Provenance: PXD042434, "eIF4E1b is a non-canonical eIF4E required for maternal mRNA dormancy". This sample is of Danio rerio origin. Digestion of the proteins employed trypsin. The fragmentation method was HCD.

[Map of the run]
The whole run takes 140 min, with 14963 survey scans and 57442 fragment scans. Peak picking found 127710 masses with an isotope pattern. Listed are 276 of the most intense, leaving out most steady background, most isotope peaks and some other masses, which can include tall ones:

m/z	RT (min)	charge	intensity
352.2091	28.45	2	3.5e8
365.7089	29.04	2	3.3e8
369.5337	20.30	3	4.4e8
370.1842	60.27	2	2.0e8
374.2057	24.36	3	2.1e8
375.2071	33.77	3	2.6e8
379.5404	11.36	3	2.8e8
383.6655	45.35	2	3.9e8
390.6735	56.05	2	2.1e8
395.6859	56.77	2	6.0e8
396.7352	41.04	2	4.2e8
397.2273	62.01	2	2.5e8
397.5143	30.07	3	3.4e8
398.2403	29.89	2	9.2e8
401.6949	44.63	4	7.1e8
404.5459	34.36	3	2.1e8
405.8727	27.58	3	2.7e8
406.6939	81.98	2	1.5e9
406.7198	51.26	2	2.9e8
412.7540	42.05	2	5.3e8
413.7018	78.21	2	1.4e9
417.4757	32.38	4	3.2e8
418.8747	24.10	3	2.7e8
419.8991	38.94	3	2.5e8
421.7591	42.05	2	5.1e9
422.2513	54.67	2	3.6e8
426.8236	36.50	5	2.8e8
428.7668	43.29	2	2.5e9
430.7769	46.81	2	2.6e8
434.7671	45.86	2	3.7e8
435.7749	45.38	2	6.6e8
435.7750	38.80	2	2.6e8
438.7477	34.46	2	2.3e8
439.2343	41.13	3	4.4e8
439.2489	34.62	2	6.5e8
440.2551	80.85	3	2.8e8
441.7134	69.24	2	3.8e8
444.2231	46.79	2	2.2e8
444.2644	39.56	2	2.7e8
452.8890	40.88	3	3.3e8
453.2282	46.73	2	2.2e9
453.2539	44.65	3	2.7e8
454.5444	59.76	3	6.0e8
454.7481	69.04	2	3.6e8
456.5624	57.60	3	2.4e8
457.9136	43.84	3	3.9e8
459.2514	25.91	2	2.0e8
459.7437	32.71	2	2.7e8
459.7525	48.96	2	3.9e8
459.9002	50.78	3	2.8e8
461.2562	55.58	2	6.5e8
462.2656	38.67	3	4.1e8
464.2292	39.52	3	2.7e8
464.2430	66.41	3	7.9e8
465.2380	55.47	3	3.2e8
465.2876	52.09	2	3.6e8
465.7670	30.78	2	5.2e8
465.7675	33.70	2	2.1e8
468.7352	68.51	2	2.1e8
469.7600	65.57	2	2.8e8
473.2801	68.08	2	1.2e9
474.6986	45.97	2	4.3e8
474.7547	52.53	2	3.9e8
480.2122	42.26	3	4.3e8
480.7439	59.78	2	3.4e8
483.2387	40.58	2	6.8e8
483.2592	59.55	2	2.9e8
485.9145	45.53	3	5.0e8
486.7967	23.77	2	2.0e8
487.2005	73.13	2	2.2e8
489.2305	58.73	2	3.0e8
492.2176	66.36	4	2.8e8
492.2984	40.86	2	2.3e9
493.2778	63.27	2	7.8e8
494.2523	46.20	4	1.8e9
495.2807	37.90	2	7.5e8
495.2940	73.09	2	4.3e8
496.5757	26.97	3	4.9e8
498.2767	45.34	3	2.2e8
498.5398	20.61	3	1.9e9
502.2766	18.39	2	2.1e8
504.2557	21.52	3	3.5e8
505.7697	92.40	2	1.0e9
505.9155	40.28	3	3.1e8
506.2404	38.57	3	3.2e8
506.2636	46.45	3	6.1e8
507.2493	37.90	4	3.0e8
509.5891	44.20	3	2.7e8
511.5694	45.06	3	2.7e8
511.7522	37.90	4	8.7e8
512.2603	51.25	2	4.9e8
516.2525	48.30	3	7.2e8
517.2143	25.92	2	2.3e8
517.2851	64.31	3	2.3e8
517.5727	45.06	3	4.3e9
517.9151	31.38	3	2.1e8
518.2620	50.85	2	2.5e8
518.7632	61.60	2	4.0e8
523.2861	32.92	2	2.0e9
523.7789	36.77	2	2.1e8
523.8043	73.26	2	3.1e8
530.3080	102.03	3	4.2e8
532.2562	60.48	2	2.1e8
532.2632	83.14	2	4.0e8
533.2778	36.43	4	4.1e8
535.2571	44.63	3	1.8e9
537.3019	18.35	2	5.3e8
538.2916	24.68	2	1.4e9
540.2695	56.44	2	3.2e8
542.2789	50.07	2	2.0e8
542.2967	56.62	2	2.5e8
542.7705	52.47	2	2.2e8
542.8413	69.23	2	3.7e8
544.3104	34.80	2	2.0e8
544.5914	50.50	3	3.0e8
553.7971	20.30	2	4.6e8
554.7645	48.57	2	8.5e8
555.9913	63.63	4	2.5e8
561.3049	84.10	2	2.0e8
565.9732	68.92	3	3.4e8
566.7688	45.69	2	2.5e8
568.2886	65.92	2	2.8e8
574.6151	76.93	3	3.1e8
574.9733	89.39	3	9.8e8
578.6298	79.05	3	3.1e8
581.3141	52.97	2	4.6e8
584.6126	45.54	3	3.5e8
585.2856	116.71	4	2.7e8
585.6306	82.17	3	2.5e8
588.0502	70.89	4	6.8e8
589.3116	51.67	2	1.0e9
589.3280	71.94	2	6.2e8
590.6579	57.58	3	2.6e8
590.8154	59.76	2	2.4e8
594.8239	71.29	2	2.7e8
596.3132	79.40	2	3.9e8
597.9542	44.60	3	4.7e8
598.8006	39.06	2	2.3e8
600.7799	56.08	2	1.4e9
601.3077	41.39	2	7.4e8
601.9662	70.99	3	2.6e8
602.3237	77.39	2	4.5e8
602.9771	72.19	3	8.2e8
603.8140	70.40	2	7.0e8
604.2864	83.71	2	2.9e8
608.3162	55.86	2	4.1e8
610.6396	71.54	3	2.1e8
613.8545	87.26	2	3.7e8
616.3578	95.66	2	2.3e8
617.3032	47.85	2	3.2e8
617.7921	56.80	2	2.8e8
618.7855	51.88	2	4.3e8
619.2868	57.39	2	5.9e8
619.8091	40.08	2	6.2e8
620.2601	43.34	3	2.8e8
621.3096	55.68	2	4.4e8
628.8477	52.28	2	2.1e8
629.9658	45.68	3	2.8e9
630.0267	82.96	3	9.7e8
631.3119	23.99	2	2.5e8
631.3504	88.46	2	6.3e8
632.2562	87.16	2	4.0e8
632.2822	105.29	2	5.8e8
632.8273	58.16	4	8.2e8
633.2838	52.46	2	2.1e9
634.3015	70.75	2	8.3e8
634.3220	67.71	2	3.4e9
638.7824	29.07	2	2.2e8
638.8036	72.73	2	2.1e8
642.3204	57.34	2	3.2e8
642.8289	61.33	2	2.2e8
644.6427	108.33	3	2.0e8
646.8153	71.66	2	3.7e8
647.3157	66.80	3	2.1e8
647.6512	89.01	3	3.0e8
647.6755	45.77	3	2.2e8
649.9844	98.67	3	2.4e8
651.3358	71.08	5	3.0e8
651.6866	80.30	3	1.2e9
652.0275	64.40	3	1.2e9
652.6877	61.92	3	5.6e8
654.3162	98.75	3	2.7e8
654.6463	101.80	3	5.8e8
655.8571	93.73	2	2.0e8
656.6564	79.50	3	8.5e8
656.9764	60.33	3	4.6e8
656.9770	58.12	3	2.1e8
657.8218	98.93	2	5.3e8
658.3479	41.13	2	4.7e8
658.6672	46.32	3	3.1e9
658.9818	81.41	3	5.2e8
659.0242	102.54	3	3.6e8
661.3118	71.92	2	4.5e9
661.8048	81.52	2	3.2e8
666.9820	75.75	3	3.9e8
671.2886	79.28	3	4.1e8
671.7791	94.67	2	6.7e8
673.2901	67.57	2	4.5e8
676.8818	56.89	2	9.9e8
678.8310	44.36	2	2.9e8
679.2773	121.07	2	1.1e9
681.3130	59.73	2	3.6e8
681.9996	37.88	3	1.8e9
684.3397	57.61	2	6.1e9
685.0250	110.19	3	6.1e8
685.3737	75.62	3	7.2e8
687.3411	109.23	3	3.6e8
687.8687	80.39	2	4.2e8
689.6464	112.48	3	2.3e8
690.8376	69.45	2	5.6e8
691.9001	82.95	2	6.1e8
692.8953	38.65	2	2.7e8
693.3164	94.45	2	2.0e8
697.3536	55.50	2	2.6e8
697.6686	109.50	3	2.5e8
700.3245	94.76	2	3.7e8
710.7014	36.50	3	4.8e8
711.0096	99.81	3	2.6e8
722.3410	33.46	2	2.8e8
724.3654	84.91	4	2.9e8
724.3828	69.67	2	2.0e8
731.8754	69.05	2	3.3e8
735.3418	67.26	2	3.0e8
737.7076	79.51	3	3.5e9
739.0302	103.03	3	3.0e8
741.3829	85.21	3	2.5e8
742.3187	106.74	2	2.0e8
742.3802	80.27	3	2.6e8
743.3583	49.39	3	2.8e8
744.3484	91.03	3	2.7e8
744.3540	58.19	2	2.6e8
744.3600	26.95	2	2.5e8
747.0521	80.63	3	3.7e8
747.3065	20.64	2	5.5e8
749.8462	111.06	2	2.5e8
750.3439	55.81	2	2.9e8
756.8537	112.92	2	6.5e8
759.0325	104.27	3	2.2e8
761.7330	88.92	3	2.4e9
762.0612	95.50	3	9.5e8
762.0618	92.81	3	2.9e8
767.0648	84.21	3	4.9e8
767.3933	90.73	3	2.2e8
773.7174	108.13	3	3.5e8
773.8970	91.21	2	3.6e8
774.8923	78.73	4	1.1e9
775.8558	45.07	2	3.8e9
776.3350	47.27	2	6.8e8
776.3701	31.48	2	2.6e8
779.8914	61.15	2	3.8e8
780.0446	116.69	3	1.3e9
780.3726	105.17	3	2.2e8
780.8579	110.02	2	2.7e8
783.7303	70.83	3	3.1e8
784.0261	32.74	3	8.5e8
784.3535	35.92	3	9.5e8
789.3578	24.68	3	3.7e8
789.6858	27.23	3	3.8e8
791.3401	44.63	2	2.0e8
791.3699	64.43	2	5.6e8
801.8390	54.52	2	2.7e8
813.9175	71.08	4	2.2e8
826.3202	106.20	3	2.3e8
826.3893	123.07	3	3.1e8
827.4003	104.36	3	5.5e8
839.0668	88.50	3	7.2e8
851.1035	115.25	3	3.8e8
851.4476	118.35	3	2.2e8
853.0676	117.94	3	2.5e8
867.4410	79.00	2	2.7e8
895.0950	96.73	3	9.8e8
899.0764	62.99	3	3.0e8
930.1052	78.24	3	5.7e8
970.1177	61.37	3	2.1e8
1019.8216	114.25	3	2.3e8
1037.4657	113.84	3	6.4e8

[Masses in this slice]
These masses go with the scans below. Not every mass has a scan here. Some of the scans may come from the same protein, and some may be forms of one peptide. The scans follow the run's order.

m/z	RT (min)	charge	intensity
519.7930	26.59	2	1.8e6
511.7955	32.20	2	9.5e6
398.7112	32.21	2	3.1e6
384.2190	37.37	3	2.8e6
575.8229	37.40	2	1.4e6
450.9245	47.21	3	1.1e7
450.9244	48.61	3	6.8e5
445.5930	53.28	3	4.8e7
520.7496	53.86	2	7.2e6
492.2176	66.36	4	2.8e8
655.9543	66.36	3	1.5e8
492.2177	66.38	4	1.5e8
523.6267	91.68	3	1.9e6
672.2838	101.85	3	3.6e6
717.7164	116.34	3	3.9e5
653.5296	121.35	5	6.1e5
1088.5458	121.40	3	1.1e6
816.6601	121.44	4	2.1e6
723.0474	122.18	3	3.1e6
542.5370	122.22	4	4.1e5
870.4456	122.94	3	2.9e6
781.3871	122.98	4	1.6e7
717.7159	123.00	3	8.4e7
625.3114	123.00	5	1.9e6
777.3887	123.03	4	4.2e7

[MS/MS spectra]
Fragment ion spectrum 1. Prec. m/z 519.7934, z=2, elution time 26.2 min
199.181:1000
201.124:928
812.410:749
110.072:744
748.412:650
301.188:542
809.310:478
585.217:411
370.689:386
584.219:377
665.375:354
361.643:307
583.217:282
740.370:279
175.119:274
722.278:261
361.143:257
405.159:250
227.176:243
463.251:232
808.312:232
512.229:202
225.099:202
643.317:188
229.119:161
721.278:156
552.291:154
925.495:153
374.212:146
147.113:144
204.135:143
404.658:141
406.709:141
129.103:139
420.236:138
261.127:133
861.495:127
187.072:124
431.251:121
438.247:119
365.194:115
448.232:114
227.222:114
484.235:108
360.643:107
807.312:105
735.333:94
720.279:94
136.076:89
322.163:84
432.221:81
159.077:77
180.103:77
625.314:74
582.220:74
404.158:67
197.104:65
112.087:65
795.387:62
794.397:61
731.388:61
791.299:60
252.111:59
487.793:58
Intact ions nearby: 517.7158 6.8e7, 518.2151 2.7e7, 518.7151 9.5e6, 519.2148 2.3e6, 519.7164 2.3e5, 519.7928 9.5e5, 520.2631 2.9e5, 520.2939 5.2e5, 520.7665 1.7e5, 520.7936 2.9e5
Interpreted peaks:
mz,ion
147.113,y1
204.135,y2
301.188,y3
438.247,y4
552.291,y5
665.375,y6
812.410,y7
406.709,y7^2
925.495,y8
463.251,y8^2
227.176,b2
374.212,b3
129.103,y1-H2O
420.236,y4-H2O
748.412,y7-CH4SO
795.387,y7-NH3
861.495,y8-CH4SO
431.251,y8-CH4SO^2
199.181,a2
487.793,precursor-CH4SO^2
365.194,internal LNH
512.229,internal M(ox)LNH
110.072,Imm-H
Top hit: IIM(ox)LNHPGK
How sure: almost certain, 99%

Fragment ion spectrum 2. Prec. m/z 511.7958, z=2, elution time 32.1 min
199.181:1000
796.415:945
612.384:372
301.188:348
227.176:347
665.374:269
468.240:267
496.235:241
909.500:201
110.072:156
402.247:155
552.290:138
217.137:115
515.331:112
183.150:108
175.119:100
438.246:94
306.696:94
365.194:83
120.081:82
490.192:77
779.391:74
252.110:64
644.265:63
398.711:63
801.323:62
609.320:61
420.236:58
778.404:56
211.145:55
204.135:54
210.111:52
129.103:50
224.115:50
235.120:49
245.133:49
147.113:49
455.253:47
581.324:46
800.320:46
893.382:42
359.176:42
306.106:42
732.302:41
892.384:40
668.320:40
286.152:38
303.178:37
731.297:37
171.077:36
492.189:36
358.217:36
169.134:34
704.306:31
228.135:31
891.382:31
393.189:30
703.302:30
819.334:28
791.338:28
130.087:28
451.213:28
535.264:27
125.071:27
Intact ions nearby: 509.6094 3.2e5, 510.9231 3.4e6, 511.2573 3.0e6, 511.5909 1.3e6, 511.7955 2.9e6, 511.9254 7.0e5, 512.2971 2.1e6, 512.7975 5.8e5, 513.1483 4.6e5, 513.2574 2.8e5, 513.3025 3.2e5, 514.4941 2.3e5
Against scan 1, the neutral mass is about 16.00 Da lighter. Shared peaks include scan 1's b2, y1, y2, y3, y4, y5 and y6. Moved by the same mass, divided by the ion's charge: scan 1's b3 to 358.217, y7 to 796.415, y7^2 to 398.711, y8 to 909.500, y8^2 to 455.253.
Interpreted peaks:
mz,ion
147.113,y1
204.135,y2
301.188,y3
438.246,y4
552.290,y5
665.374,y6
796.415,y7
398.711,y7^2
909.500,y8
455.253,y8^2
227.176,b2
358.217,b3
129.103,y1-H2O
130.087,y1-NH3
420.236,y4-H2O
535.264,y5-NH3
779.391,y7-NH3
199.181,a2
217.137,internal IM-CO
224.115,internal NH-CO
228.135,internal LN
235.120,internal HP
245.133,internal IM
252.110,internal NH
359.176,internal MLN
365.194,internal LNH
496.235,internal MLNH
110.072,Imm-H
Top hit: IIMLNHPGK
How sure: almost certain, 99%

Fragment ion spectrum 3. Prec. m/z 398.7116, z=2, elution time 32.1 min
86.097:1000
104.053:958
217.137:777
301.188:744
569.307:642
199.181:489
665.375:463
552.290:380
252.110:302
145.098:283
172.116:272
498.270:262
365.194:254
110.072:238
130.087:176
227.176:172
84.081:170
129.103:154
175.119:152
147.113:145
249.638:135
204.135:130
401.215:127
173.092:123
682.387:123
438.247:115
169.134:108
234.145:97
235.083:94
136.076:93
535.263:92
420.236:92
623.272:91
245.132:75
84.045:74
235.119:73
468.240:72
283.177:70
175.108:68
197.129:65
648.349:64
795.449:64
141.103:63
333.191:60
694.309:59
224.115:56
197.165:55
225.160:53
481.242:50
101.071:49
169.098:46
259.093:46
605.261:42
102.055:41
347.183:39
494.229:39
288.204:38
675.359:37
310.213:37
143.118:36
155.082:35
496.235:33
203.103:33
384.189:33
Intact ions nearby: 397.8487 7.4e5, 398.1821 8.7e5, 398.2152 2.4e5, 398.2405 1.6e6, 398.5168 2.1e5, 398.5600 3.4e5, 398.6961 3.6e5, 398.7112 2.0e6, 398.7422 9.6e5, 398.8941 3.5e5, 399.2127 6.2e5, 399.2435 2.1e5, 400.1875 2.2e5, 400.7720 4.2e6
Relative to scan 2, the neutral mass is about 226.17 Da lighter. The two peak together, so the shorter may have broken off the longer in the ion source. Recurring here: that scan's y1, y2, y3, y4, y5 and y6.
Interpreted peaks:
mz,ion
147.113,y1
204.135,y2
301.188,y3
438.247,y4
552.290,y5
665.375,y6
333.191,y6^2
245.132,b2
496.235,b4
129.103,y1-H2O
130.087,y1-NH3
283.177,y3-H2O
420.236,y4-H2O
535.263,y5-NH3
648.349,y6-NH3
217.137,a2
468.240,a4
155.082,internal PG
224.115,internal NH-CO
235.119,internal HP
252.110,internal NH
365.194,internal LNH
84.081,Imm-K-NH3
86.097,Imm-L/I
104.053,Imm-M
110.072,Imm-H
Top hit: MLNHPGK
How sure: almost certain, 99%

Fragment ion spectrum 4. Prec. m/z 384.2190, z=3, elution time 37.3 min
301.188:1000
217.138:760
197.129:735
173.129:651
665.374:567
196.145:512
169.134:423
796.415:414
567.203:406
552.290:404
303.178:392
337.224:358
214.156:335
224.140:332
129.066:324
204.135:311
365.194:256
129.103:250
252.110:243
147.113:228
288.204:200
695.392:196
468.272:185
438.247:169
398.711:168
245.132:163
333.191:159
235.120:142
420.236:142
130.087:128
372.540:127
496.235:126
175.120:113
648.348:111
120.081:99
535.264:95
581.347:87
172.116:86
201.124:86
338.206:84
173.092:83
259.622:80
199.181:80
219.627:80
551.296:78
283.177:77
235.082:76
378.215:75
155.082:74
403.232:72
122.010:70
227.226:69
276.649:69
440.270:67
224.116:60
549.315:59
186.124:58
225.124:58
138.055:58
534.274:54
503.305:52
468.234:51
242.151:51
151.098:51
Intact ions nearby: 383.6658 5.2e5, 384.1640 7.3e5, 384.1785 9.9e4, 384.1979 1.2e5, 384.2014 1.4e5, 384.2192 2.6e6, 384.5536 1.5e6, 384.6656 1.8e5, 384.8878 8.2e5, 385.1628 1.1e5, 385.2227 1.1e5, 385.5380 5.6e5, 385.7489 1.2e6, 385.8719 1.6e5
Against scan 2, the neutral mass is about 128.06 Da heavier. Shared peaks include that scan's y1, y2, y3, y4, y5, y6, y7 and y7^2.
Interpreted peaks:
mz,ion
147.113,y1
204.135,y2
301.188,y3
151.098,y3^2
438.247,y4
219.627,y4^2
552.290,y5
276.649,y5^2
665.374,y6
333.191,y6^2
796.415,y7
398.711,y7^2
242.151,b2
129.103,y1-H2O
130.087,y1-NH3
186.124,y2-H2O
283.177,y3-H2O
420.236,y4-H2O
535.264,y5-NH3
648.348,y6-NH3
224.140,b2-H2O
225.124,b2-NH3
337.224,b3-H2O
338.206,b3-NH3
581.347,b5-H2O
695.392,b6-H2O
214.156,a2
378.215,precursor-H2O^3
155.082,internal PG
217.138,internal IM-CO
224.116,internal NH-CO
235.120,internal HP
245.132,internal IM
252.110,internal NH
365.194,internal LNH
496.235,internal MLNH
Top hit: QIIMLNHPGK
How sure: almost certain, 99%

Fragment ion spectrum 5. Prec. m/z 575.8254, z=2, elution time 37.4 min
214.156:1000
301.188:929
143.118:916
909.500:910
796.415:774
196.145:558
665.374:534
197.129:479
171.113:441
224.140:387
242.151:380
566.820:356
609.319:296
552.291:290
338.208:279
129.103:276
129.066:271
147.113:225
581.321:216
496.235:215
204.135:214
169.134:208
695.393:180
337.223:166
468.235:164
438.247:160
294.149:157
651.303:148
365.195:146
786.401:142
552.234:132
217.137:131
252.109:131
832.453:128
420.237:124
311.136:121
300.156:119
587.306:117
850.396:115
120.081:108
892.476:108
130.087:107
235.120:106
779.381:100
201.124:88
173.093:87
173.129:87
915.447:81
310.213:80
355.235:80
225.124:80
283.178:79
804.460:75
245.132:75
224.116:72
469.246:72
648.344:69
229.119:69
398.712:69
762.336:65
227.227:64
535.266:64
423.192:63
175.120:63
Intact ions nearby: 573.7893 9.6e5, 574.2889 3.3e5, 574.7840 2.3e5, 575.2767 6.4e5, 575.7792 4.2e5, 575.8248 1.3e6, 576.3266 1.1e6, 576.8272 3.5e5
The same neutral mass as scan 4, at another charge and at about the same time. The peaks in common include scan 4's y1, y2, y3, y4, y5, y6, y7 and y7^2.
Interpreted peaks:
mz,ion
147.113,y1
204.135,y2
301.188,y3
438.247,y4
552.291,y5
665.374,y6
796.415,y7
398.712,y7^2
909.500,y8
242.151,b2
355.235,b3
129.103,y1-H2O
130.087,y1-NH3
283.178,y3-H2O
420.237,y4-H2O
535.266,y5-NH3
648.344,y6-NH3
892.476,y8-NH3
224.140,b2-H2O
225.124,b2-NH3
337.223,b3-H2O
338.208,b3-NH3
469.246,b4-NH3
695.393,b6-H2O
832.453,b7-H2O
214.156,a2
566.820,precursor-H2O^2
217.137,internal IM-CO
224.116,internal NH-CO
235.120,internal HP
245.132,internal IM
252.109,internal NH
365.195,internal LNH
496.235,internal MLNH
Top hit: QIIMLNHPGK
How sure: almost certain, 99%

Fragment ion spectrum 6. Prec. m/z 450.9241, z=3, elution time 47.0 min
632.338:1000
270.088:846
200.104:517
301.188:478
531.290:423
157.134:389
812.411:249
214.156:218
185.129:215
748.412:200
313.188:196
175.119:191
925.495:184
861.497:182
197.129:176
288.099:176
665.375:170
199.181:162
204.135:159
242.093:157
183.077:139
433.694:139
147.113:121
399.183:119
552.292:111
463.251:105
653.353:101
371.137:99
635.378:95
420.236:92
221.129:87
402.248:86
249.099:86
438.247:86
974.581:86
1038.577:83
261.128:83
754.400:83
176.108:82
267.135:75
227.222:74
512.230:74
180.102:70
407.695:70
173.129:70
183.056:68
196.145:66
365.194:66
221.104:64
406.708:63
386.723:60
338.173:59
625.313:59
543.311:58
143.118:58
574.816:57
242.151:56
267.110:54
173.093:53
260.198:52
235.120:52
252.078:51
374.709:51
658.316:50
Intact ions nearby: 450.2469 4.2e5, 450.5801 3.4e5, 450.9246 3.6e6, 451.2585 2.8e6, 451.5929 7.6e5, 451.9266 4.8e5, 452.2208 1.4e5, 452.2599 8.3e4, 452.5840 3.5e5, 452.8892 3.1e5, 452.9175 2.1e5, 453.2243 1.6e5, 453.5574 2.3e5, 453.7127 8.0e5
Relative to scan 1, the neutral mass is about 312.18 Da heavier. Shared peaks include that scan's y3, y4, y5, y6, y7, y7^2, y8 and y8^2.
Interpreted peaks:
mz,ion
147.113,y1
204.135,y2
301.188,y3
438.247,y4
552.292,y5
665.375,y6
812.411,y7
406.708,y7^2
925.495,y8
463.251,y8^2
1038.577,y9
185.129,b2
313.188,b3
420.236,y4-H2O
748.412,y7-CH4SO
374.709,y7-CH4SO^2
861.497,y8-CH4SO
974.581,y9-CH4SO
157.134,a2
365.194,internal LNH
512.230,internal M(ox)LNH
Top hit: IAQIIM(ox)LNHPGK
How sure: almost certain, 99%

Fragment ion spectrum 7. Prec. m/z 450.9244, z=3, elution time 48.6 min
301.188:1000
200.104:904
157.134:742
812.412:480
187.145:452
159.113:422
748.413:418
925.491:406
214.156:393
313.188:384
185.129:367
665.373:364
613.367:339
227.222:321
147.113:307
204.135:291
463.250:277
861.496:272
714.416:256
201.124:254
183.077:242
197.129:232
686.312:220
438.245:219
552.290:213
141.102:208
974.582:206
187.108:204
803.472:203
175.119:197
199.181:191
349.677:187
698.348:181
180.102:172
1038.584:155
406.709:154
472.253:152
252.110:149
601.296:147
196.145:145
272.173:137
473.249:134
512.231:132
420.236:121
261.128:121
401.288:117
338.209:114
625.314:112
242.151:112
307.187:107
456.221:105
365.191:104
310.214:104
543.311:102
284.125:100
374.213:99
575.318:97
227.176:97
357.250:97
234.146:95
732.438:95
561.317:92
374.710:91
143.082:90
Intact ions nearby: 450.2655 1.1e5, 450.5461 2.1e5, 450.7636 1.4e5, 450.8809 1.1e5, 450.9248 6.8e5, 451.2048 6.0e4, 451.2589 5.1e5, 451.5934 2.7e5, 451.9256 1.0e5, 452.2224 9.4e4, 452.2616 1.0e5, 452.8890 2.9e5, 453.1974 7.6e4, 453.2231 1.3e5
The same precursor as scan 6, but 2 min later. Shared peaks include that scan's y4, y5, y6, y7, y7^2, y8, y8^2 and y9.
Interpreted peaks:
mz,ion
147.113,y1
204.135,y2
301.188,y3
438.245,y4
552.290,y5
665.373,y6
812.412,y7
406.709,y7^2
925.491,y8
463.250,y8^2
1038.584,y9
185.129,b2
313.188,b3
187.108,y2-NH3
420.236,y4-H2O
748.413,y7-CH4SO
374.710,y7-CH4SO^2
861.496,y8-CH4SO
974.582,y9-CH4SO
157.134,a2
365.191,internal LNH
374.213,internal IIM(ox)
512.231,internal M(ox)LNH
Top hit: IAQIIM(ox)LNHPGK
How sure: almost certain, 99%

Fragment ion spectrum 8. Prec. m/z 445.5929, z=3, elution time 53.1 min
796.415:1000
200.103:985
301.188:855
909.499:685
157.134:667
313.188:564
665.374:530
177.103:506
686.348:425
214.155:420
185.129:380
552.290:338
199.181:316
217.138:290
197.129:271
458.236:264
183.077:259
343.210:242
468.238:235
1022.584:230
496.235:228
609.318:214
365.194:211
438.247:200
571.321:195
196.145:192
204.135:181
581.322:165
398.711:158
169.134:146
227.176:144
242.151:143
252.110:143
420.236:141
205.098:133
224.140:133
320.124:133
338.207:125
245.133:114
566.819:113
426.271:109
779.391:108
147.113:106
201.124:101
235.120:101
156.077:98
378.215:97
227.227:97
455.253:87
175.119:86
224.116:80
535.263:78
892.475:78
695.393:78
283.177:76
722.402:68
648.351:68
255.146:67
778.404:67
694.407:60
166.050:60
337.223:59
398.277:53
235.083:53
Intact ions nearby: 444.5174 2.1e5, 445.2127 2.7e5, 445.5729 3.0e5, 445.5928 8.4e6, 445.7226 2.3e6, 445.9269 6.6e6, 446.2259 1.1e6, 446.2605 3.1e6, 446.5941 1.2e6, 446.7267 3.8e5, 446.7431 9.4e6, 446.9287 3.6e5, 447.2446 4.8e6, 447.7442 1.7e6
Compared with scan 6, the neutral mass is about 15.99 Da lighter. Recurring here: that scan's b2, b3, y1, y2, y3, y4, y5 and y6. Shifted by that mass, divided by the ion's charge: that scan's y7 to 796.415, y7^2 to 398.711, y8 to 909.499, y8^2 to 455.253, y9 to 1022.584.
Interpreted peaks:
mz,ion
147.113,y1
204.135,y2
301.188,y3
438.247,y4
552.290,y5
665.374,y6
796.415,y7
398.711,y7^2
909.499,y8
455.253,y8^2
1022.584,y9
185.129,b2
313.188,b3
426.271,b4
283.177,y3-H2O
420.236,y4-H2O
535.263,y5-NH3
648.351,y6-NH3
779.391,y7-NH3
892.475,y8-NH3
157.134,a2
398.277,a4
199.181,internal II-CO
200.103,internal AQ
214.155,internal QI-CO
217.138,internal IM-CO
224.116,internal NH-CO
227.176,internal II
235.120,internal HP
242.151,internal QI
245.133,internal IM
252.110,internal NH
365.194,internal LNH
496.235,internal MLNH
Top hit: IAQIIMLNHPGK
How sure: almost certain, 99%

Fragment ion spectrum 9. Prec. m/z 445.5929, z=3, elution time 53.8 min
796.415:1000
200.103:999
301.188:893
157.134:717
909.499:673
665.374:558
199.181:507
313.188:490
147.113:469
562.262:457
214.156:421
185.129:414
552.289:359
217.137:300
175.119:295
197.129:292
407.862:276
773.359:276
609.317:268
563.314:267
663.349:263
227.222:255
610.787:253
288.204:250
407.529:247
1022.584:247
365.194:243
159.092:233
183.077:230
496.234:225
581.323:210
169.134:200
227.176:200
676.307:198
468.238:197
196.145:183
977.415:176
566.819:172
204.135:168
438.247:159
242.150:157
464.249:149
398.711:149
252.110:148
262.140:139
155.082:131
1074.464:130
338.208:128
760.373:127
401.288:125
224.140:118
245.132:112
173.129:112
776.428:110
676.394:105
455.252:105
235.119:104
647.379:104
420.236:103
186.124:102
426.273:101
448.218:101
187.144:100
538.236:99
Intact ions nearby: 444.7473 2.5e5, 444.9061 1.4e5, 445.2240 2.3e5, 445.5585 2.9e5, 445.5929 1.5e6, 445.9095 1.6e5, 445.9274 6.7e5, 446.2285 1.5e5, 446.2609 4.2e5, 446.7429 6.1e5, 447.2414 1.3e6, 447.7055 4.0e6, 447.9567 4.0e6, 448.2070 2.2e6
The same precursor as scan 8. The peaks in common include scan 8's y4, y5, y6, y7, y7^2, y8, y8^2 and y9.
Interpreted peaks:
mz,ion
147.113,y1
204.135,y2
301.188,y3
438.247,y4
552.289,y5
665.374,y6
796.415,y7
398.711,y7^2
909.499,y8
455.252,y8^2
1022.584,y9
185.129,b2
313.188,b3
426.273,b4
186.124,y2-H2O
420.236,y4-H2O
157.134,a2
365.194,internal LNH
496.234,internal MLNH
Top hit: IAQIIMLNHPGK
How sure: almost certain, 99%

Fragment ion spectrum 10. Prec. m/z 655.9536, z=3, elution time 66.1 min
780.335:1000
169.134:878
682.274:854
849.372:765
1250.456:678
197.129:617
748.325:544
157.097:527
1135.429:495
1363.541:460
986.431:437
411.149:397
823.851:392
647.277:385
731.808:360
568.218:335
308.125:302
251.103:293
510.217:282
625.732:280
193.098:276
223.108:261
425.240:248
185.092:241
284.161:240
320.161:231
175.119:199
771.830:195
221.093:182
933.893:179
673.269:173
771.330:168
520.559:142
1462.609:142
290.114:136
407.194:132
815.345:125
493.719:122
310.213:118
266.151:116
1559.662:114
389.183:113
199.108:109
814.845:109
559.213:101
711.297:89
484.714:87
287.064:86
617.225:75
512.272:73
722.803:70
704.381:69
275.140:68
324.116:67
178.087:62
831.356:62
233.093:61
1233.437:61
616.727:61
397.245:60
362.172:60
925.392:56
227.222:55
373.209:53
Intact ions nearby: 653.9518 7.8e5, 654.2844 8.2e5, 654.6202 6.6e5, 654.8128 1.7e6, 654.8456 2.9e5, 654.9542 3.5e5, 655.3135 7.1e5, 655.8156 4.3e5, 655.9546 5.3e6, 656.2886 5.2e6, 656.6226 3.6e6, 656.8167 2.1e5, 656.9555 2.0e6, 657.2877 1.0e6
Interpreted peaks:
mz,ion
175.119,y1
324.116,y2
411.149,y3
510.217,y4
647.277,y5
748.325,y6
849.372,y7
986.431,y8
493.719,y8^2
1135.429,y9
568.218,y9^2
1250.456,y10
625.732,y10^2
1363.541,y11
682.274,y11^2
1462.609,y12
731.808,y12^2
1559.662,y13
780.335,y13^2
823.851,y14^2
933.893,y16^2
157.097,b2
320.161,b3
407.194,b4
831.356,y7-H2O
484.714,y8-H2O^2
559.213,y9-H2O^2
1233.437,y10-NH3
616.727,y10-H2O^2
673.269,y11-H2O^2
722.803,y12-H2O^2
771.330,y13-H2O^2
814.845,y14-H2O^2
815.345,y14-NH3^2
389.183,b4-H2O
169.134,internal PV-CO
185.092,internal SP
193.098,internal GY-CO
197.129,internal PV
221.093,internal GY
223.108,internal YS-CO
233.093,internal YS-H2O
251.103,internal YS
266.151,internal SPV-H2O
284.161,internal SPV
287.064,internal C[+45.9877]H
290.114,internal GYS-H2O
308.125,internal GYS
310.213,internal PVL
397.245,internal SPVL
425.240,internal PVLD
711.297,internal PVLDC[+45.9877]H
617.225,y10-H2O^2 isotope
771.830,y13-H2O^2 isotope
Top hit: VGYSPVLDC[+45.9877]HTTHVSC[+45.9877]R
How sure: highly likely, 90%

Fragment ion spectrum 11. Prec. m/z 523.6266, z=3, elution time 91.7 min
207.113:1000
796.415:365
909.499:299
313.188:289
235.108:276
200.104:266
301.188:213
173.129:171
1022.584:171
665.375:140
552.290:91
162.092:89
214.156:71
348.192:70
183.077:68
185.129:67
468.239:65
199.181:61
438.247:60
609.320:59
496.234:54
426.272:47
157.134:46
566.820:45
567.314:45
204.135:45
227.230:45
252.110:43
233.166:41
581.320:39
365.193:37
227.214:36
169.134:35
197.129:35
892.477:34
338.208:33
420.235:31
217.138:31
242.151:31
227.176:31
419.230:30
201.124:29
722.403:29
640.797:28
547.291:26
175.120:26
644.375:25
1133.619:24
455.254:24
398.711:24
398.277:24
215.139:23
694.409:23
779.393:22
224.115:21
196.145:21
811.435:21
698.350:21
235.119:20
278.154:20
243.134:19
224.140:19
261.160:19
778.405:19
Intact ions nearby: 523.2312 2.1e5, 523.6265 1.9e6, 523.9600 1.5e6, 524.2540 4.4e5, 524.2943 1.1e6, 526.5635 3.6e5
Compared with scan 8, this peptide measures about 234.10 Da heavier. The peaks in common include scan 8's y4, y5, y6, y7, y7^2, y8, y8^2 and y9. Shifted by that mass: that scan's b2 to 419.230 (b4 here), b3 to 547.291 (b5 here).
Interpreted peaks:
mz,ion
204.135,y2
301.188,y3
438.247,y4
552.290,y5
665.375,y6
796.415,y7
398.711,y7^2
909.499,y8
455.254,y8^2
1022.584,y9
235.108,b2
348.192,b3
419.230,b4
547.291,b5
420.235,y4-H2O
779.393,y7-NH3
892.477,y8-NH3
1133.619,y10-NH3
567.314,y10-NH3^2
207.113,a2
157.134,internal IA-CO
185.129,internal IA
199.181,internal II-CO
200.104,internal AQ
214.156,internal QI-CO
224.115,internal NH-CO
227.176,internal II
233.166,internal FI-CO
235.119,internal HP
242.151,internal QI
252.110,internal NH
261.160,internal FI
313.188,internal IAQ
365.193,internal LNH
426.272,internal IAQI
496.234,internal MLNH
Top hit: SFIAQIIMLNHPGK
How sure: almost certain, 99%

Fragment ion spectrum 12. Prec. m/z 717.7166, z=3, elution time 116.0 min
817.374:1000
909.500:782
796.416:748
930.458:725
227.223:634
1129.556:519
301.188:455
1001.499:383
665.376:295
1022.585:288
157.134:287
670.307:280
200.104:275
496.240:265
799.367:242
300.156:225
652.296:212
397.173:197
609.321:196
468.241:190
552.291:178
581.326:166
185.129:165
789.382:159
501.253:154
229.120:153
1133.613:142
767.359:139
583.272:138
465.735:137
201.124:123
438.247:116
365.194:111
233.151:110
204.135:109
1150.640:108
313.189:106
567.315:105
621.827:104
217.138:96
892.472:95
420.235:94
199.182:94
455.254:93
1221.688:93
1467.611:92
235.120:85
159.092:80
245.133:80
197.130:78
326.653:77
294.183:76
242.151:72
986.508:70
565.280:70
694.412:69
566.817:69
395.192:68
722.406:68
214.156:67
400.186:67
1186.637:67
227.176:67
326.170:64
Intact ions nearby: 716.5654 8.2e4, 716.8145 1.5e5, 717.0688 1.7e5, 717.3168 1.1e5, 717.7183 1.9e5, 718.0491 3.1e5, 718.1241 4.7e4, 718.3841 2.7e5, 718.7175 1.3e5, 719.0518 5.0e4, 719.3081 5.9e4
Against scan 11, this peptide measures about 582.27 Da heavier. Shared peaks include that scan's y3, y4, y5, y6, y7, y8, y8^2 and y9. Moved by the same mass: that scan's b2 to 817.374 (b8 here), b3 to 930.458 (b9 here), b4 to 1001.499 (b10 here), b5 to 1129.556 (b11 here).
Interpreted peaks:
mz,ion
204.135,y2
301.188,y3
438.247,y4
552.291,y5
665.376,y6
796.416,y7
909.500,y8
455.254,y8^2
1022.585,y9
1150.640,y10
1221.688,y11
397.173,b4
496.240,b5
583.272,b6
670.307,b7
817.374,b8
930.458,b9
1001.499,b10
1129.556,b11
420.235,y4-H2O
892.472,y8-NH3
1133.613,y10-NH3
567.315,y10-NH3^2
652.296,b7-H2O
799.367,b8-H2O
789.382,a8
157.134,internal IA-CO
185.129,internal IA
199.182,internal II-CO
200.104,internal AQ
214.156,internal QI-CO
217.138,internal IM-CO
227.176,internal II
235.120,internal HP
242.151,internal QI
245.133,internal IM
313.189,internal IAQ
365.194,internal LNH
Top hit: PPSDVSSFIAQIIMLNHPGK
How sure: almost certain, 99%

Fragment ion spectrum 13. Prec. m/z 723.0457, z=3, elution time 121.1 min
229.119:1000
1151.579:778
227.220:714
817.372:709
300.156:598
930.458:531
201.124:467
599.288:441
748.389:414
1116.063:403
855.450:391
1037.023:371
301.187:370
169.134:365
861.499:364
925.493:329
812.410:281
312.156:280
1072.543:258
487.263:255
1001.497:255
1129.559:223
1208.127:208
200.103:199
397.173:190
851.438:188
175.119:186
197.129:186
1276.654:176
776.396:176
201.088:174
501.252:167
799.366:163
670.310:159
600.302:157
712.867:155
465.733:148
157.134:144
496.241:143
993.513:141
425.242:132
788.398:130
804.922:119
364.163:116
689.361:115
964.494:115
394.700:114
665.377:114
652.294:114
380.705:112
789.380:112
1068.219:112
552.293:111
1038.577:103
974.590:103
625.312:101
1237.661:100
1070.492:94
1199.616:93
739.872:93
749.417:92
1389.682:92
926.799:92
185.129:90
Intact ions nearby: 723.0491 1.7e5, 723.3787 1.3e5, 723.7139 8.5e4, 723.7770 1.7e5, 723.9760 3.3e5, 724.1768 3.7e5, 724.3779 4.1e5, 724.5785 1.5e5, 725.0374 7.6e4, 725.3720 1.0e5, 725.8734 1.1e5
Relative to scan 12, this peptide measures about 15.99 Da heavier. The peaks in common include scan 12's b7, b8, b9, b10, b11, y3, y5 and y6. Moved by the same mass: scan 12's y7 to 812.410, y8 to 925.493, y9 to 1038.577, y11 to 1237.661.
Interpreted peaks:
mz,ion
301.187,y3
552.293,y5
665.377,y6
812.410,y7
925.493,y8
1038.577,y9
1237.661,y11
749.417,y13^2
397.173,b4
496.241,b5
670.310,b7
817.372,b8
930.458,b9
1001.497,b10
1129.559,b11
861.499,y8-CH4SO
652.294,b7-H2O
799.366,b8-H2O
789.380,a8
Top hit: PPSDVSSFIAQIIM(ox)LNHPGK
How sure: almost certain, 99%

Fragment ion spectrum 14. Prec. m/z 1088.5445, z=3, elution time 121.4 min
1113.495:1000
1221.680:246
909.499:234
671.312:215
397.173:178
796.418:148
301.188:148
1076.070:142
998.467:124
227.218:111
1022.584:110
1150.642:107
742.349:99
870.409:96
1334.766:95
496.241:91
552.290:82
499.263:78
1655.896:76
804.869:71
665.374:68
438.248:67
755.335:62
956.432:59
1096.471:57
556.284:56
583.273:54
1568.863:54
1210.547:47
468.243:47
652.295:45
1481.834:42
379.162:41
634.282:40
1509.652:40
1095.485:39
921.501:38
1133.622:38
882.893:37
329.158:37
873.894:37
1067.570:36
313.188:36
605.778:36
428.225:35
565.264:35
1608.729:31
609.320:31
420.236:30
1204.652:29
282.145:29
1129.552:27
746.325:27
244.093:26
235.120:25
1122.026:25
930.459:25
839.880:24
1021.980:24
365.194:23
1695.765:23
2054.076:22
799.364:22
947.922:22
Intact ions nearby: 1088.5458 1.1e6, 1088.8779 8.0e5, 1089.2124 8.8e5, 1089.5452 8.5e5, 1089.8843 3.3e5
Compared with scan 12, the neutral mass is about 1112.48 Da heavier. Shared peaks include scan 12's y4, y5, y6, y7, y8, y9, y10 and y11. Shifted by that mass: scan 12's b4 to 1509.652 (b15 here), b5 to 1608.729 (b16 here), b6 to 1695.765 (b17 here).
Interpreted peaks:
mz,ion
301.188,y3
438.248,y4
552.290,y5
665.374,y6
796.418,y7
909.499,y8
1022.584,y9
1150.642,y10
1221.680,y11
1334.766,y12
1481.834,y13
1568.863,y14
1655.896,y15
2054.076,y19
1076.070,y20^2
329.158,b3
428.225,b4
499.263,b5
556.284,b6
671.312,b7
742.349,b8
870.409,b9
998.467,b10
1113.495,b11
1210.547,b12
605.778,b12^2
1509.652,b15
755.335,b15^2
1608.729,b16
804.869,b16^2
1695.765,b17
1021.980,b20^2
420.236,y4-H2O
1133.622,y10-NH3
1204.652,y11-NH3
1095.485,b11-H2O
1096.471,b11-NH3
746.325,b15-H2O^2
882.893,b18-H2O^2
956.432,b19-H2O^2
235.120,internal HP
244.093,internal QD
282.145,internal PPS
313.188,internal IAQ
365.194,internal LNH
397.173,internal DPPS
496.241,internal PPSDV
583.273,internal PPSDVS
Top hit: RGDVAGN(deam)AQQDPPSDVSSFIAQIIMLNHPGK
How sure: almost certain, 99%

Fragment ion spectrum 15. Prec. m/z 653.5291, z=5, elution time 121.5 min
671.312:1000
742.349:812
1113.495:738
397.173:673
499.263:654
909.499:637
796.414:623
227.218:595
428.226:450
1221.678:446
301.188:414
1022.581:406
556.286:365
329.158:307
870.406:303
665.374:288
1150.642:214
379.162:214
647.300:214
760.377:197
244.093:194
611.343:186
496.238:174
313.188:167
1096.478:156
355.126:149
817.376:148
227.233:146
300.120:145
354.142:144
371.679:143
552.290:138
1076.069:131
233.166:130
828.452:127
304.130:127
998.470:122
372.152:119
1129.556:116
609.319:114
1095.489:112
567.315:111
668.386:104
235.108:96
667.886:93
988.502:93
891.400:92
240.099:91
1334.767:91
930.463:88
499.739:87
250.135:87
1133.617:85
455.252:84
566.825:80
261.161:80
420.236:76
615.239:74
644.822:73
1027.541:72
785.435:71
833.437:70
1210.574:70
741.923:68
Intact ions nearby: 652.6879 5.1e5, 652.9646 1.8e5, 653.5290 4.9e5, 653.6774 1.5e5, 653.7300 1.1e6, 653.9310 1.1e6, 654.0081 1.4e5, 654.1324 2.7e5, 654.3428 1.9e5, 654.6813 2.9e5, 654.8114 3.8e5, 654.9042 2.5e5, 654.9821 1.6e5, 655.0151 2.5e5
Same neutral mass as scan 14, at another charge and at about the same time. The peaks in common include scan 14's y6, y7, y8, y9, y10, y11, y12 and y20^2.
Interpreted peaks:
mz,ion
301.188,y3
552.290,y5
665.374,y6
796.414,y7
909.499,y8
455.252,y8^2
1022.581,y9
1150.642,y10
1221.678,y11
611.343,y11^2
1334.767,y12
667.886,y12^2
828.452,y15^2
1027.541,y19^2
1076.069,y20^2
329.158,b3
428.226,b4
499.263,b5
250.135,b5^2
556.286,b6
671.312,b7
742.349,b8
371.679,b8^2
870.406,b9
998.470,b10
499.739,b10^2
1113.495,b11
420.236,y4-H2O
1133.617,y10-NH3
567.315,y10-NH3^2
1095.489,b11-H2O
233.166,internal FI-CO
235.108,internal SF
244.093,internal QD
261.161,internal FI
300.120,internal PSD
313.188,internal IAQ
372.152,internal QQD
397.173,internal DPPS
496.238,internal MLNH
668.386,y12^2 isotope
Top hit: RGDVAGN(deam)AQQDPPSDVSSFIAQIIMLNHPGK
How sure: almost certain, 99%

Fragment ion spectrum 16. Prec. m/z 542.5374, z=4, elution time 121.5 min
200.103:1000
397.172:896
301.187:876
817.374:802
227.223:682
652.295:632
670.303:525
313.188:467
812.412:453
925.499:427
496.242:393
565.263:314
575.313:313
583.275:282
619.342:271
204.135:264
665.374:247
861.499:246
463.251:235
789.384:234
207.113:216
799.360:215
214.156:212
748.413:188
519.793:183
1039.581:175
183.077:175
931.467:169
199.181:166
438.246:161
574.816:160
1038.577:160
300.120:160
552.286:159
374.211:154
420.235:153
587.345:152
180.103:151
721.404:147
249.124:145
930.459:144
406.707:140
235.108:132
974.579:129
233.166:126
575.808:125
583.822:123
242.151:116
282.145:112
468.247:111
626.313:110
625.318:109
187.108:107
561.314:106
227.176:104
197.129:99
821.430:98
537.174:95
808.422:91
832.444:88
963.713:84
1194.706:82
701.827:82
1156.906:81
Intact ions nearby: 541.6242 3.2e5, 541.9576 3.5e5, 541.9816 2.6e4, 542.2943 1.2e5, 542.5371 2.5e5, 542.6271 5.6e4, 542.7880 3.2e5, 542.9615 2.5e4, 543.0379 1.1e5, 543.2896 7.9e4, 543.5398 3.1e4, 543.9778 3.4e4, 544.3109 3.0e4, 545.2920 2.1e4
Same neutral mass as scan 13, in a different charge state and at about the same time. Shared peaks include that scan's b8, b9, y3, y5, y6, y7, y8 and y9.
Interpreted peaks:
mz,ion
204.135,y2
301.187,y3
438.246,y4
552.286,y5
665.374,y6
812.412,y7
406.707,y7^2
925.499,y8
463.251,y8^2
1038.577,y9
519.793,y9^2
583.822,y10^2
619.342,y11^2
282.145,b3
397.172,b4
496.242,b5
583.275,b6
670.303,b7
817.374,b8
930.459,b9
187.108,y2-NH3
420.235,y4-H2O
748.413,y7-CH4SO
861.499,y8-CH4SO
974.579,y9-CH4SO
575.313,y10-NH3^2
587.345,y11-CH4SO^2
565.263,b6-H2O
652.295,b7-H2O
799.360,b8-H2O
468.247,a5
789.384,a8
199.181,internal II-CO
200.103,internal AQ
207.113,internal SF-CO
214.156,internal QI-CO
227.176,internal II
235.108,internal SF
242.151,internal QI
300.120,internal PSD
313.188,internal IAQ
374.211,internal IIM(ox)
931.467,b9 isotope
1039.581,y9 isotope
Top hit: PPSDVSSFIAQIIM(ox)LNHPGK
How sure: almost certain, 99%

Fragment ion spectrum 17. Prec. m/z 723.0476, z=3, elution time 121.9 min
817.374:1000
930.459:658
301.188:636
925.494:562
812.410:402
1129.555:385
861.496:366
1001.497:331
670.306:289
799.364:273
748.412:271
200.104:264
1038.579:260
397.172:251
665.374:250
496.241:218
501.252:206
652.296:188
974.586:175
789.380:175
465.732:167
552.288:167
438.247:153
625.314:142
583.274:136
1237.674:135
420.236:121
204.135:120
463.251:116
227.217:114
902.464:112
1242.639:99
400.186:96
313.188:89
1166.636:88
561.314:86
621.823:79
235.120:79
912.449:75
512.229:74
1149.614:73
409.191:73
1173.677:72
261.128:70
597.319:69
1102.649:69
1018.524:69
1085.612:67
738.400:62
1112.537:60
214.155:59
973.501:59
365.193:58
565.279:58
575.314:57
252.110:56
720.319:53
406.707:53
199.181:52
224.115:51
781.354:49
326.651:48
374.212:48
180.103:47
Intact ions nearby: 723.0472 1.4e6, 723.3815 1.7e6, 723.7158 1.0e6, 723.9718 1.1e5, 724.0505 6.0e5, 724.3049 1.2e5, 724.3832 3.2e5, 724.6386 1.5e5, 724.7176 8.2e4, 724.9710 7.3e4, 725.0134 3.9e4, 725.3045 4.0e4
The same neutral mass as scan 16, at another charge and at about the same time. Recurring here: scan 16's y4, y5, y6, y7, y7^2, y8, y8^2 and y9.
Interpreted peaks:
mz,ion
204.135,y2
301.188,y3
438.247,y4
552.288,y5
665.374,y6
812.410,y7
406.707,y7^2
925.494,y8
463.251,y8^2
1038.579,y9
1166.636,y10
1237.674,y11
397.172,b4
496.241,b5
583.274,b6
670.306,b7
817.374,b8
930.459,b9
1001.497,b10
1129.555,b11
1242.639,b12
420.236,y4-H2O
748.412,y7-CH4SO
861.496,y8-CH4SO
974.586,y9-CH4SO
1149.614,y10-NH3
575.314,y10-NH3^2
1173.677,y11-CH4SO
652.296,b7-H2O
799.364,b8-H2O
912.449,b9-H2O
1112.537,b11-NH3
973.501,b18-H2O^2
789.380,a8
902.464,a9
200.104,internal AQ
224.115,internal NH-CO
235.120,internal HP
252.110,internal NH
261.128,internal IM(ox)
313.188,internal IAQ
365.193,internal LNH
374.212,internal IIM(ox)
512.229,internal M(ox)LNH
Top hit: PPSDVSSFIAQIIM(ox)LNHPGK
How sure: almost certain, 99%

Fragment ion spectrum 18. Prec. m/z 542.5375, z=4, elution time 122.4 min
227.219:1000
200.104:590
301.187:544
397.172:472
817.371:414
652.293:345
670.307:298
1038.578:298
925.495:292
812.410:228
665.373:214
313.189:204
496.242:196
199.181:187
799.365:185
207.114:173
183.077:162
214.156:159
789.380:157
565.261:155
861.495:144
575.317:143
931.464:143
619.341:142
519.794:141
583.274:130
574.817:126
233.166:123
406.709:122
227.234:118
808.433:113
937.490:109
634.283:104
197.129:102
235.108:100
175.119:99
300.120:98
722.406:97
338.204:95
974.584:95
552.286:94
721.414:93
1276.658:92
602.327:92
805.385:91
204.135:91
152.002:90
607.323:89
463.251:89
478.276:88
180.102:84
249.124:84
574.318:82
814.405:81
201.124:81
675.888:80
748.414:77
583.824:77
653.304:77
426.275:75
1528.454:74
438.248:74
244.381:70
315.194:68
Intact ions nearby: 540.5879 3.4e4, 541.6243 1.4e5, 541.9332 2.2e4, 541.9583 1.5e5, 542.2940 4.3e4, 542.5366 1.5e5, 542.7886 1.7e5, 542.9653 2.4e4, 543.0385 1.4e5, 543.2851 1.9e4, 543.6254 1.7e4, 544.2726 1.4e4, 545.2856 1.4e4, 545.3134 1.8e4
The same neutral mass as scan 17, at another charge and at about the same time. The peaks in common include that scan's y4, y5, y6, y7, y7^2, y8, y8^2 and y9.
Interpreted peaks:
mz,ion
204.135,y2
301.187,y3
438.248,y4
552.286,y5
665.373,y6
812.410,y7
406.709,y7^2
925.495,y8
463.251,y8^2
1038.578,y9
519.794,y9^2
583.824,y10^2
619.341,y11^2
675.888,y12^2
397.172,b4
496.242,b5
583.274,b6
670.307,b7
817.371,b8
748.414,y7-CH4SO
861.495,y8-CH4SO
974.584,y9-CH4SO
565.261,b6-H2O
652.293,b7-H2O
799.365,b8-H2O
789.380,a8
200.104,internal AQ
207.114,internal SF-CO
235.108,internal SF
300.120,internal PSD
313.189,internal IAQ
426.275,internal IAQI
Top hit: PPSDVSSFIAQIIM(ox)LNHPGK
How sure: almost certain, 99%

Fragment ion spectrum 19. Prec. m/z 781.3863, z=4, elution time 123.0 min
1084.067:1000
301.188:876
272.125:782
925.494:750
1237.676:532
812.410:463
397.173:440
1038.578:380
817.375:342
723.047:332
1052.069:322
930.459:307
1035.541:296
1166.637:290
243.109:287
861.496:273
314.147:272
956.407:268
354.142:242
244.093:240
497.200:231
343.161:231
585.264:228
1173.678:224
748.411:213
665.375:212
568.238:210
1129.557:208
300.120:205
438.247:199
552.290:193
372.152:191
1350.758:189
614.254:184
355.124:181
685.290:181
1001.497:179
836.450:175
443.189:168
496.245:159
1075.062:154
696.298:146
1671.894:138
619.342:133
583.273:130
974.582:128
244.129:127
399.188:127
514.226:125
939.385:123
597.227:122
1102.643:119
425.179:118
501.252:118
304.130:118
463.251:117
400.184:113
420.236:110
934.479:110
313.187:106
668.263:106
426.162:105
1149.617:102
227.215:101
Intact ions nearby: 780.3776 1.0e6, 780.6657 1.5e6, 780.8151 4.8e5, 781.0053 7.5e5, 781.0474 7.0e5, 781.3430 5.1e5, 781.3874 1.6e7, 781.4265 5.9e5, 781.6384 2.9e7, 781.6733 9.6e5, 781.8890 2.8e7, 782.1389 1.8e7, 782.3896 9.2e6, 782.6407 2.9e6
Compared with scan 17, the neutral mass is about 955.40 Da heavier. The peaks in common include scan 17's y5, y6, y7, y8, y8^2, y9, y10 and y11.
Interpreted peaks:
mz,ion
301.188,y3
438.247,y4
552.290,y5
665.375,y6
812.410,y7
925.494,y8
463.251,y8^2
1038.578,y9
1166.637,y10
1237.676,y11
619.342,y11^2
1350.758,y12
1671.894,y15
836.450,y15^2
1035.541,y19^2
1084.067,y20^2
723.047,y20^3
272.125,b3
343.161,b4
400.184,b5
514.226,b6
585.264,b7
956.407,b10
420.236,y4-H2O
748.411,y7-CH4SO
861.496,y8-CH4SO
974.582,y9-CH4SO
1102.643,y10-CH4SO
1149.617,y10-NH3
1173.678,y11-CH4SO
1052.069,y20-CH4SO^2
1075.062,y20-H2O^2
497.200,b6-NH3
568.238,b7-NH3
696.298,b8-NH3
939.385,b10-NH3
244.129,a3
243.109,internal AGN
244.093,internal QD
300.120,internal PSD
313.187,internal IAQ
314.147,internal NAQ
372.152,internal QQD
397.173,internal DPPS
399.188,internal PSDV
443.189,internal AQQD
496.245,internal PPSDV
583.273,internal PPSDVS
Top hit: GDVAGNAQQDPPSDVSSFIAQIIM(ox)LNHPGK
How sure: almost certain, 99%

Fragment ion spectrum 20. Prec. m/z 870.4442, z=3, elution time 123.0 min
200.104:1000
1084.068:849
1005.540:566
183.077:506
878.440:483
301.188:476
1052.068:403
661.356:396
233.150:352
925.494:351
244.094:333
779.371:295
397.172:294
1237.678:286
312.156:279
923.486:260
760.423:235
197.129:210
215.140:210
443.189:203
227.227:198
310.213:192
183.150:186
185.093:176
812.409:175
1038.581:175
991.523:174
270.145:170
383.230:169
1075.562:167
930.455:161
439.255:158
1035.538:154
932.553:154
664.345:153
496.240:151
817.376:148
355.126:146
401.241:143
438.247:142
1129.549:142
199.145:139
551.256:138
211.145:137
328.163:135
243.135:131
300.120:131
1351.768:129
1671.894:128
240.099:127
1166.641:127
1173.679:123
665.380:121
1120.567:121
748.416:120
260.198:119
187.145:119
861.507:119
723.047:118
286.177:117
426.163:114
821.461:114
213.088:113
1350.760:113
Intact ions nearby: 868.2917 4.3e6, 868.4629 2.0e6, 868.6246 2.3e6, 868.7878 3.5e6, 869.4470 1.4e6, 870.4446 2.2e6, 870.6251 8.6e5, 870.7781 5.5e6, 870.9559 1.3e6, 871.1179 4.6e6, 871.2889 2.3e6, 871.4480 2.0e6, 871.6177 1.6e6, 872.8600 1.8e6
Relative to scan 17, the neutral mass is about 442.19 Da heavier. Recurring here: that scan's y3, y4, y6, y7, y8, y9, y10 and y11.
Interpreted peaks:
mz,ion
301.188,y3
438.247,y4
665.380,y6
812.409,y7
925.494,y8
1038.581,y9
1166.641,y10
1237.678,y11
1350.760,y12
1671.894,y15
1035.538,y19^2
1084.068,y20^2
200.104,b2
328.163,b3
443.189,b4
748.416,y7-CH4SO
1173.679,y11-CH4SO
1052.068,y20-CH4SO^2
1075.562,y20-NH3^2
183.077,b2-NH3
426.163,b4-NH3
300.120,internal PSD
397.172,internal DPPS
496.240,internal PPSDV
1351.768,y12 isotope
Top hit: AQQDPPSDVSSFIAQIIM(ox)LNHPGK
How sure: almost certain, 99%

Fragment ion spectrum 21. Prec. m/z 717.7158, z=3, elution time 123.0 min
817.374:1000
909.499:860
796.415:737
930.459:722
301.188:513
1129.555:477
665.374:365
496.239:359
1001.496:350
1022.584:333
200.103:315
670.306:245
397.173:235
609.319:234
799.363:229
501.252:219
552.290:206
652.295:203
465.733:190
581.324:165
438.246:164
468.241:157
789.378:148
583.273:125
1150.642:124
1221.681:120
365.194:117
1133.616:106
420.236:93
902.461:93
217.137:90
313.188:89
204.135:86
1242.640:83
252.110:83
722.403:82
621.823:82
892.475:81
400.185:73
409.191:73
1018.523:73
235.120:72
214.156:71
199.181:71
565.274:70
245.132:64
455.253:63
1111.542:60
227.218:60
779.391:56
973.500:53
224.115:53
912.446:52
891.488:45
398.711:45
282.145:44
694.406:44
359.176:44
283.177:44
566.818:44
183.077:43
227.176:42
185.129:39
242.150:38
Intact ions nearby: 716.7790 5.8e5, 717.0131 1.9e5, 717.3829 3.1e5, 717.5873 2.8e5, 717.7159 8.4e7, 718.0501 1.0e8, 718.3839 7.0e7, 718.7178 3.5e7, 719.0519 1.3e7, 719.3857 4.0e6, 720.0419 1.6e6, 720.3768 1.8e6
Same precursor as scan 12, but 7 min later. Shared peaks include scan 12's y5, y6, y7, y8, y8^2, y9, y10 and y11.
Interpreted peaks:
mz,ion
204.135,y2
301.188,y3
438.246,y4
552.290,y5
665.374,y6
796.415,y7
398.711,y7^2
909.499,y8
455.253,y8^2
1022.584,y9
1150.642,y10
1221.681,y11
282.145,b3
397.173,b4
496.239,b5
583.273,b6
670.306,b7
817.374,b8
930.459,b9
1001.496,b10
1129.555,b11
1242.640,b12
283.177,y3-H2O
420.236,y4-H2O
779.391,y7-NH3
892.475,y8-NH3
1133.616,y10-NH3
652.295,b7-H2O
799.363,b8-H2O
912.446,b9-H2O
1111.542,b11-H2O
789.378,a8
902.461,a9
973.500,a10
185.129,internal IA
199.181,internal II-CO
200.103,internal AQ
214.156,internal QI-CO
217.137,internal IM-CO
224.115,internal NH-CO
227.176,internal II
235.120,internal HP
242.150,internal QI
245.132,internal IM
252.110,internal NH
313.188,internal IAQ
359.176,internal MLN
365.194,internal LNH
Top hit: PPSDVSSFIAQIIMLNHPGK
How sure: almost certain, 99%

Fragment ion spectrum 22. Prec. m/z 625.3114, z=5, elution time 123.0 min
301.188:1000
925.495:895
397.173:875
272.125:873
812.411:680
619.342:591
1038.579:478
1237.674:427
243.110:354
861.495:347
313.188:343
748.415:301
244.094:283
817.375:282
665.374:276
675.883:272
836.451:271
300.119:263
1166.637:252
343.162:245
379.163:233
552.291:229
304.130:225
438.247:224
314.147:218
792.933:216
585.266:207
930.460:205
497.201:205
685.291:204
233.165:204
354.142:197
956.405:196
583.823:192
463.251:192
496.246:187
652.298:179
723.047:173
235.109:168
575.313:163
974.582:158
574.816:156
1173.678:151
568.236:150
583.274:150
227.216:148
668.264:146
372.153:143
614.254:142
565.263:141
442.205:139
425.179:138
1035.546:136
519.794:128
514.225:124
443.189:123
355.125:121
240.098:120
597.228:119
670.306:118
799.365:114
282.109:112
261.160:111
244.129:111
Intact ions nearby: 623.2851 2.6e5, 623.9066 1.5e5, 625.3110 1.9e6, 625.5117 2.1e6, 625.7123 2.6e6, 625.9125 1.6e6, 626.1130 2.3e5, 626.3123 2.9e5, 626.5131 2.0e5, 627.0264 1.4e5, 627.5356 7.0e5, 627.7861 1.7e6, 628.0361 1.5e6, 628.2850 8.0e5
The same neutral mass as scan 19, at another charge and at about the same time. Recurring here: that scan's y8^2, y9, y10, y11, y11^2, y15^2, y19^2 and y20^3.
Interpreted peaks:
mz,ion
301.188,y3
438.247,y4
552.291,y5
665.374,y6
812.411,y7
925.495,y8
463.251,y8^2
1038.579,y9
519.794,y9^2
1166.637,y10
583.823,y10^2
1237.674,y11
619.342,y11^2
675.883,y12^2
792.933,y14^2
836.451,y15^2
1035.546,y19^2
723.047,y20^3
272.125,b3
343.162,b4
514.225,b6
585.266,b7
956.405,b10
748.415,y7-CH4SO
861.495,y8-CH4SO
974.582,y9-CH4SO
575.313,y10-NH3^2
1173.678,y11-CH4SO
497.201,b6-NH3
568.236,b7-NH3
244.129,a3
233.165,internal FI-CO
235.109,internal SF
243.110,internal AGN
244.094,internal QD
261.160,internal FI
282.109,internal PSD-H2O
300.119,internal PSD
313.188,internal IAQ
314.147,internal NAQ
372.153,internal QQD
397.173,internal DPPS
442.205,internal NAQQ
443.189,internal AQQD
583.274,internal PPSDVS
Top hit: GDVAGNAQQDPPSDVSSFIAQIIM(ox)LNHPGK
How sure: almost certain, 99%

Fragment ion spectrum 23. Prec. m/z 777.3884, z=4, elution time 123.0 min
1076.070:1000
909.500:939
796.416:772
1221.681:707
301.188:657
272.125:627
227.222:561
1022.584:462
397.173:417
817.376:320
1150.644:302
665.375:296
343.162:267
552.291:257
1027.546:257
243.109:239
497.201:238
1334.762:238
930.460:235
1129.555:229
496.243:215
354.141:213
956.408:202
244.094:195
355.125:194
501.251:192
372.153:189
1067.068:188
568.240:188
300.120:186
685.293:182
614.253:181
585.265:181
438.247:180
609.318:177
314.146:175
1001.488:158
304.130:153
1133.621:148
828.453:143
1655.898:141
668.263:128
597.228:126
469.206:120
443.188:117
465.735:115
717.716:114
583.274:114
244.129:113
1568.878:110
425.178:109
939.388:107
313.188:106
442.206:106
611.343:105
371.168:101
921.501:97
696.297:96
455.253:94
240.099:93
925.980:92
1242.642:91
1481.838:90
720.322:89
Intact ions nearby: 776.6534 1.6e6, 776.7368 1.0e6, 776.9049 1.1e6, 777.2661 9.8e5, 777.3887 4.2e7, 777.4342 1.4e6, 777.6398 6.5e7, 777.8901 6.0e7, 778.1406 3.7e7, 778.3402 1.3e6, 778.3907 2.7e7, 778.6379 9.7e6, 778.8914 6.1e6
Relative to scan 19, the neutral mass is about 15.99 Da lighter. Shared peaks include that scan's b3, b4, b7, b10, y3, y4, y5 and y6. Moved by the same mass, divided by the ion's charge: that scan's y7 to 796.416, y8 to 909.500, y8^2 to 455.253, y9 to 1022.584, y10 to 1150.644.
Interpreted peaks:
mz,ion
301.188,y3
438.247,y4
552.291,y5
665.375,y6
796.416,y7
909.500,y8
455.253,y8^2
1022.584,y9
1150.644,y10
1221.681,y11
611.343,y11^2
1334.762,y12
1481.838,y13
1568.878,y14
1655.898,y15
828.453,y15^2
1027.546,y19^2
1076.070,y20^2
717.716,y20^3
272.125,b3
343.162,b4
585.265,b7
956.408,b10
1133.621,y10-NH3
1067.068,y20-H2O^2
497.201,b6-NH3
568.240,b7-NH3
696.297,b8-NH3
939.388,b10-NH3
244.129,a3
243.109,internal AGN
244.094,internal QD
300.120,internal PSD
313.188,internal IAQ
314.146,internal NAQ
371.168,internal GNAQ
372.153,internal QQD
397.173,internal DPPS
442.206,internal NAQQ
443.188,internal AQQD
469.206,internal QQDP
496.243,internal PPSDV
583.274,internal PPSDVS
Top hit: GDVAGNAQQDPPSDVSSFIAQIIMLNHPGK
How sure: almost certain, 99%

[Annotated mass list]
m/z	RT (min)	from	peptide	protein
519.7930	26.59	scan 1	IIM(ox)LNHPGK	eef1a1l3
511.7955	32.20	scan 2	IIMLNHPGK	eef1a1l3
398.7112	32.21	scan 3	MLNHPGK	eef1a1l3
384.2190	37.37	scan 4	QIIMLNHPGK	eef1a1l3
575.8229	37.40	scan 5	QIIMLNHPGK	eef1a1l3
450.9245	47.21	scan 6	IAQIIM(ox)LNHPGK	eef1a1l3
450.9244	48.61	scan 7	IAQIIM(ox)LNHPGK	eef1a1l3
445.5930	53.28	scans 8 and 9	IAQIIMLNHPGK	eef1a1l3
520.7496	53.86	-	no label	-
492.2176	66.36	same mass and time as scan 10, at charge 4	VGYSPVLDC[+45.9877]HTTHVSC[+45.9877]R	eef1a1l3
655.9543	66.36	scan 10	VGYSPVLDC[+45.9877]HTTHVSC[+45.9877]R	eef1a1l3
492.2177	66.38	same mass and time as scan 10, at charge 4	VGYSPVLDC[+45.9877]HTTHVSC[+45.9877]R	eef1a1l3
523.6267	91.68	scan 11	SFIAQIIMLNHPGK	eef1a1l3
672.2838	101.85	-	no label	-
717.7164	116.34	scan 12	PPSDVSSFIAQIIMLNHPGK	eef1a1l3
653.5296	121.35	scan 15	RGDVAGN(deam)AQQDPPSDVSSFIAQIIMLNHPGK	eef1a1l3
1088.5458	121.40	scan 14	RGDVAGN(deam)AQQDPPSDVSSFIAQIIMLNHPGK	eef1a1l3
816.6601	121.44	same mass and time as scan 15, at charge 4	RGDVAGN(deam)AQQDPPSDVSSFIAQIIMLNHPGK	eef1a1l3
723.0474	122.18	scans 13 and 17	PPSDVSSFIAQIIM(ox)LNHPGK	eef1a1l3
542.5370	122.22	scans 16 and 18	PPSDVSSFIAQIIM(ox)LNHPGK	eef1a1l3
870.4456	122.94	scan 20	AQQDPPSDVSSFIAQIIM(ox)LNHPGK	eef1a1l3
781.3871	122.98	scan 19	GDVAGNAQQDPPSDVSSFIAQIIM(ox)LNHPGK	eef1a1l3
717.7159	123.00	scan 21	PPSDVSSFIAQIIMLNHPGK	eef1a1l3
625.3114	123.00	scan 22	GDVAGNAQQDPPSDVSSFIAQIIM(ox)LNHPGK	eef1a1l3
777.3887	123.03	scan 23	GDVAGNAQQDPPSDVSSFIAQIIMLNHPGK	eef1a1l3

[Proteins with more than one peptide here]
- Scans 1, 2, 3, 4, 5, 6, 7, 8, 9, 10, 11, 12, 13, 14, 15, 16, 17, 18, 19, 20, 21, 22 and 23: 10 peptides of Elongation factor 1-alpha (eef1a1l3, Q7ZWA1). These scans cover residues 347-377 and 380-396 of its 483 residues.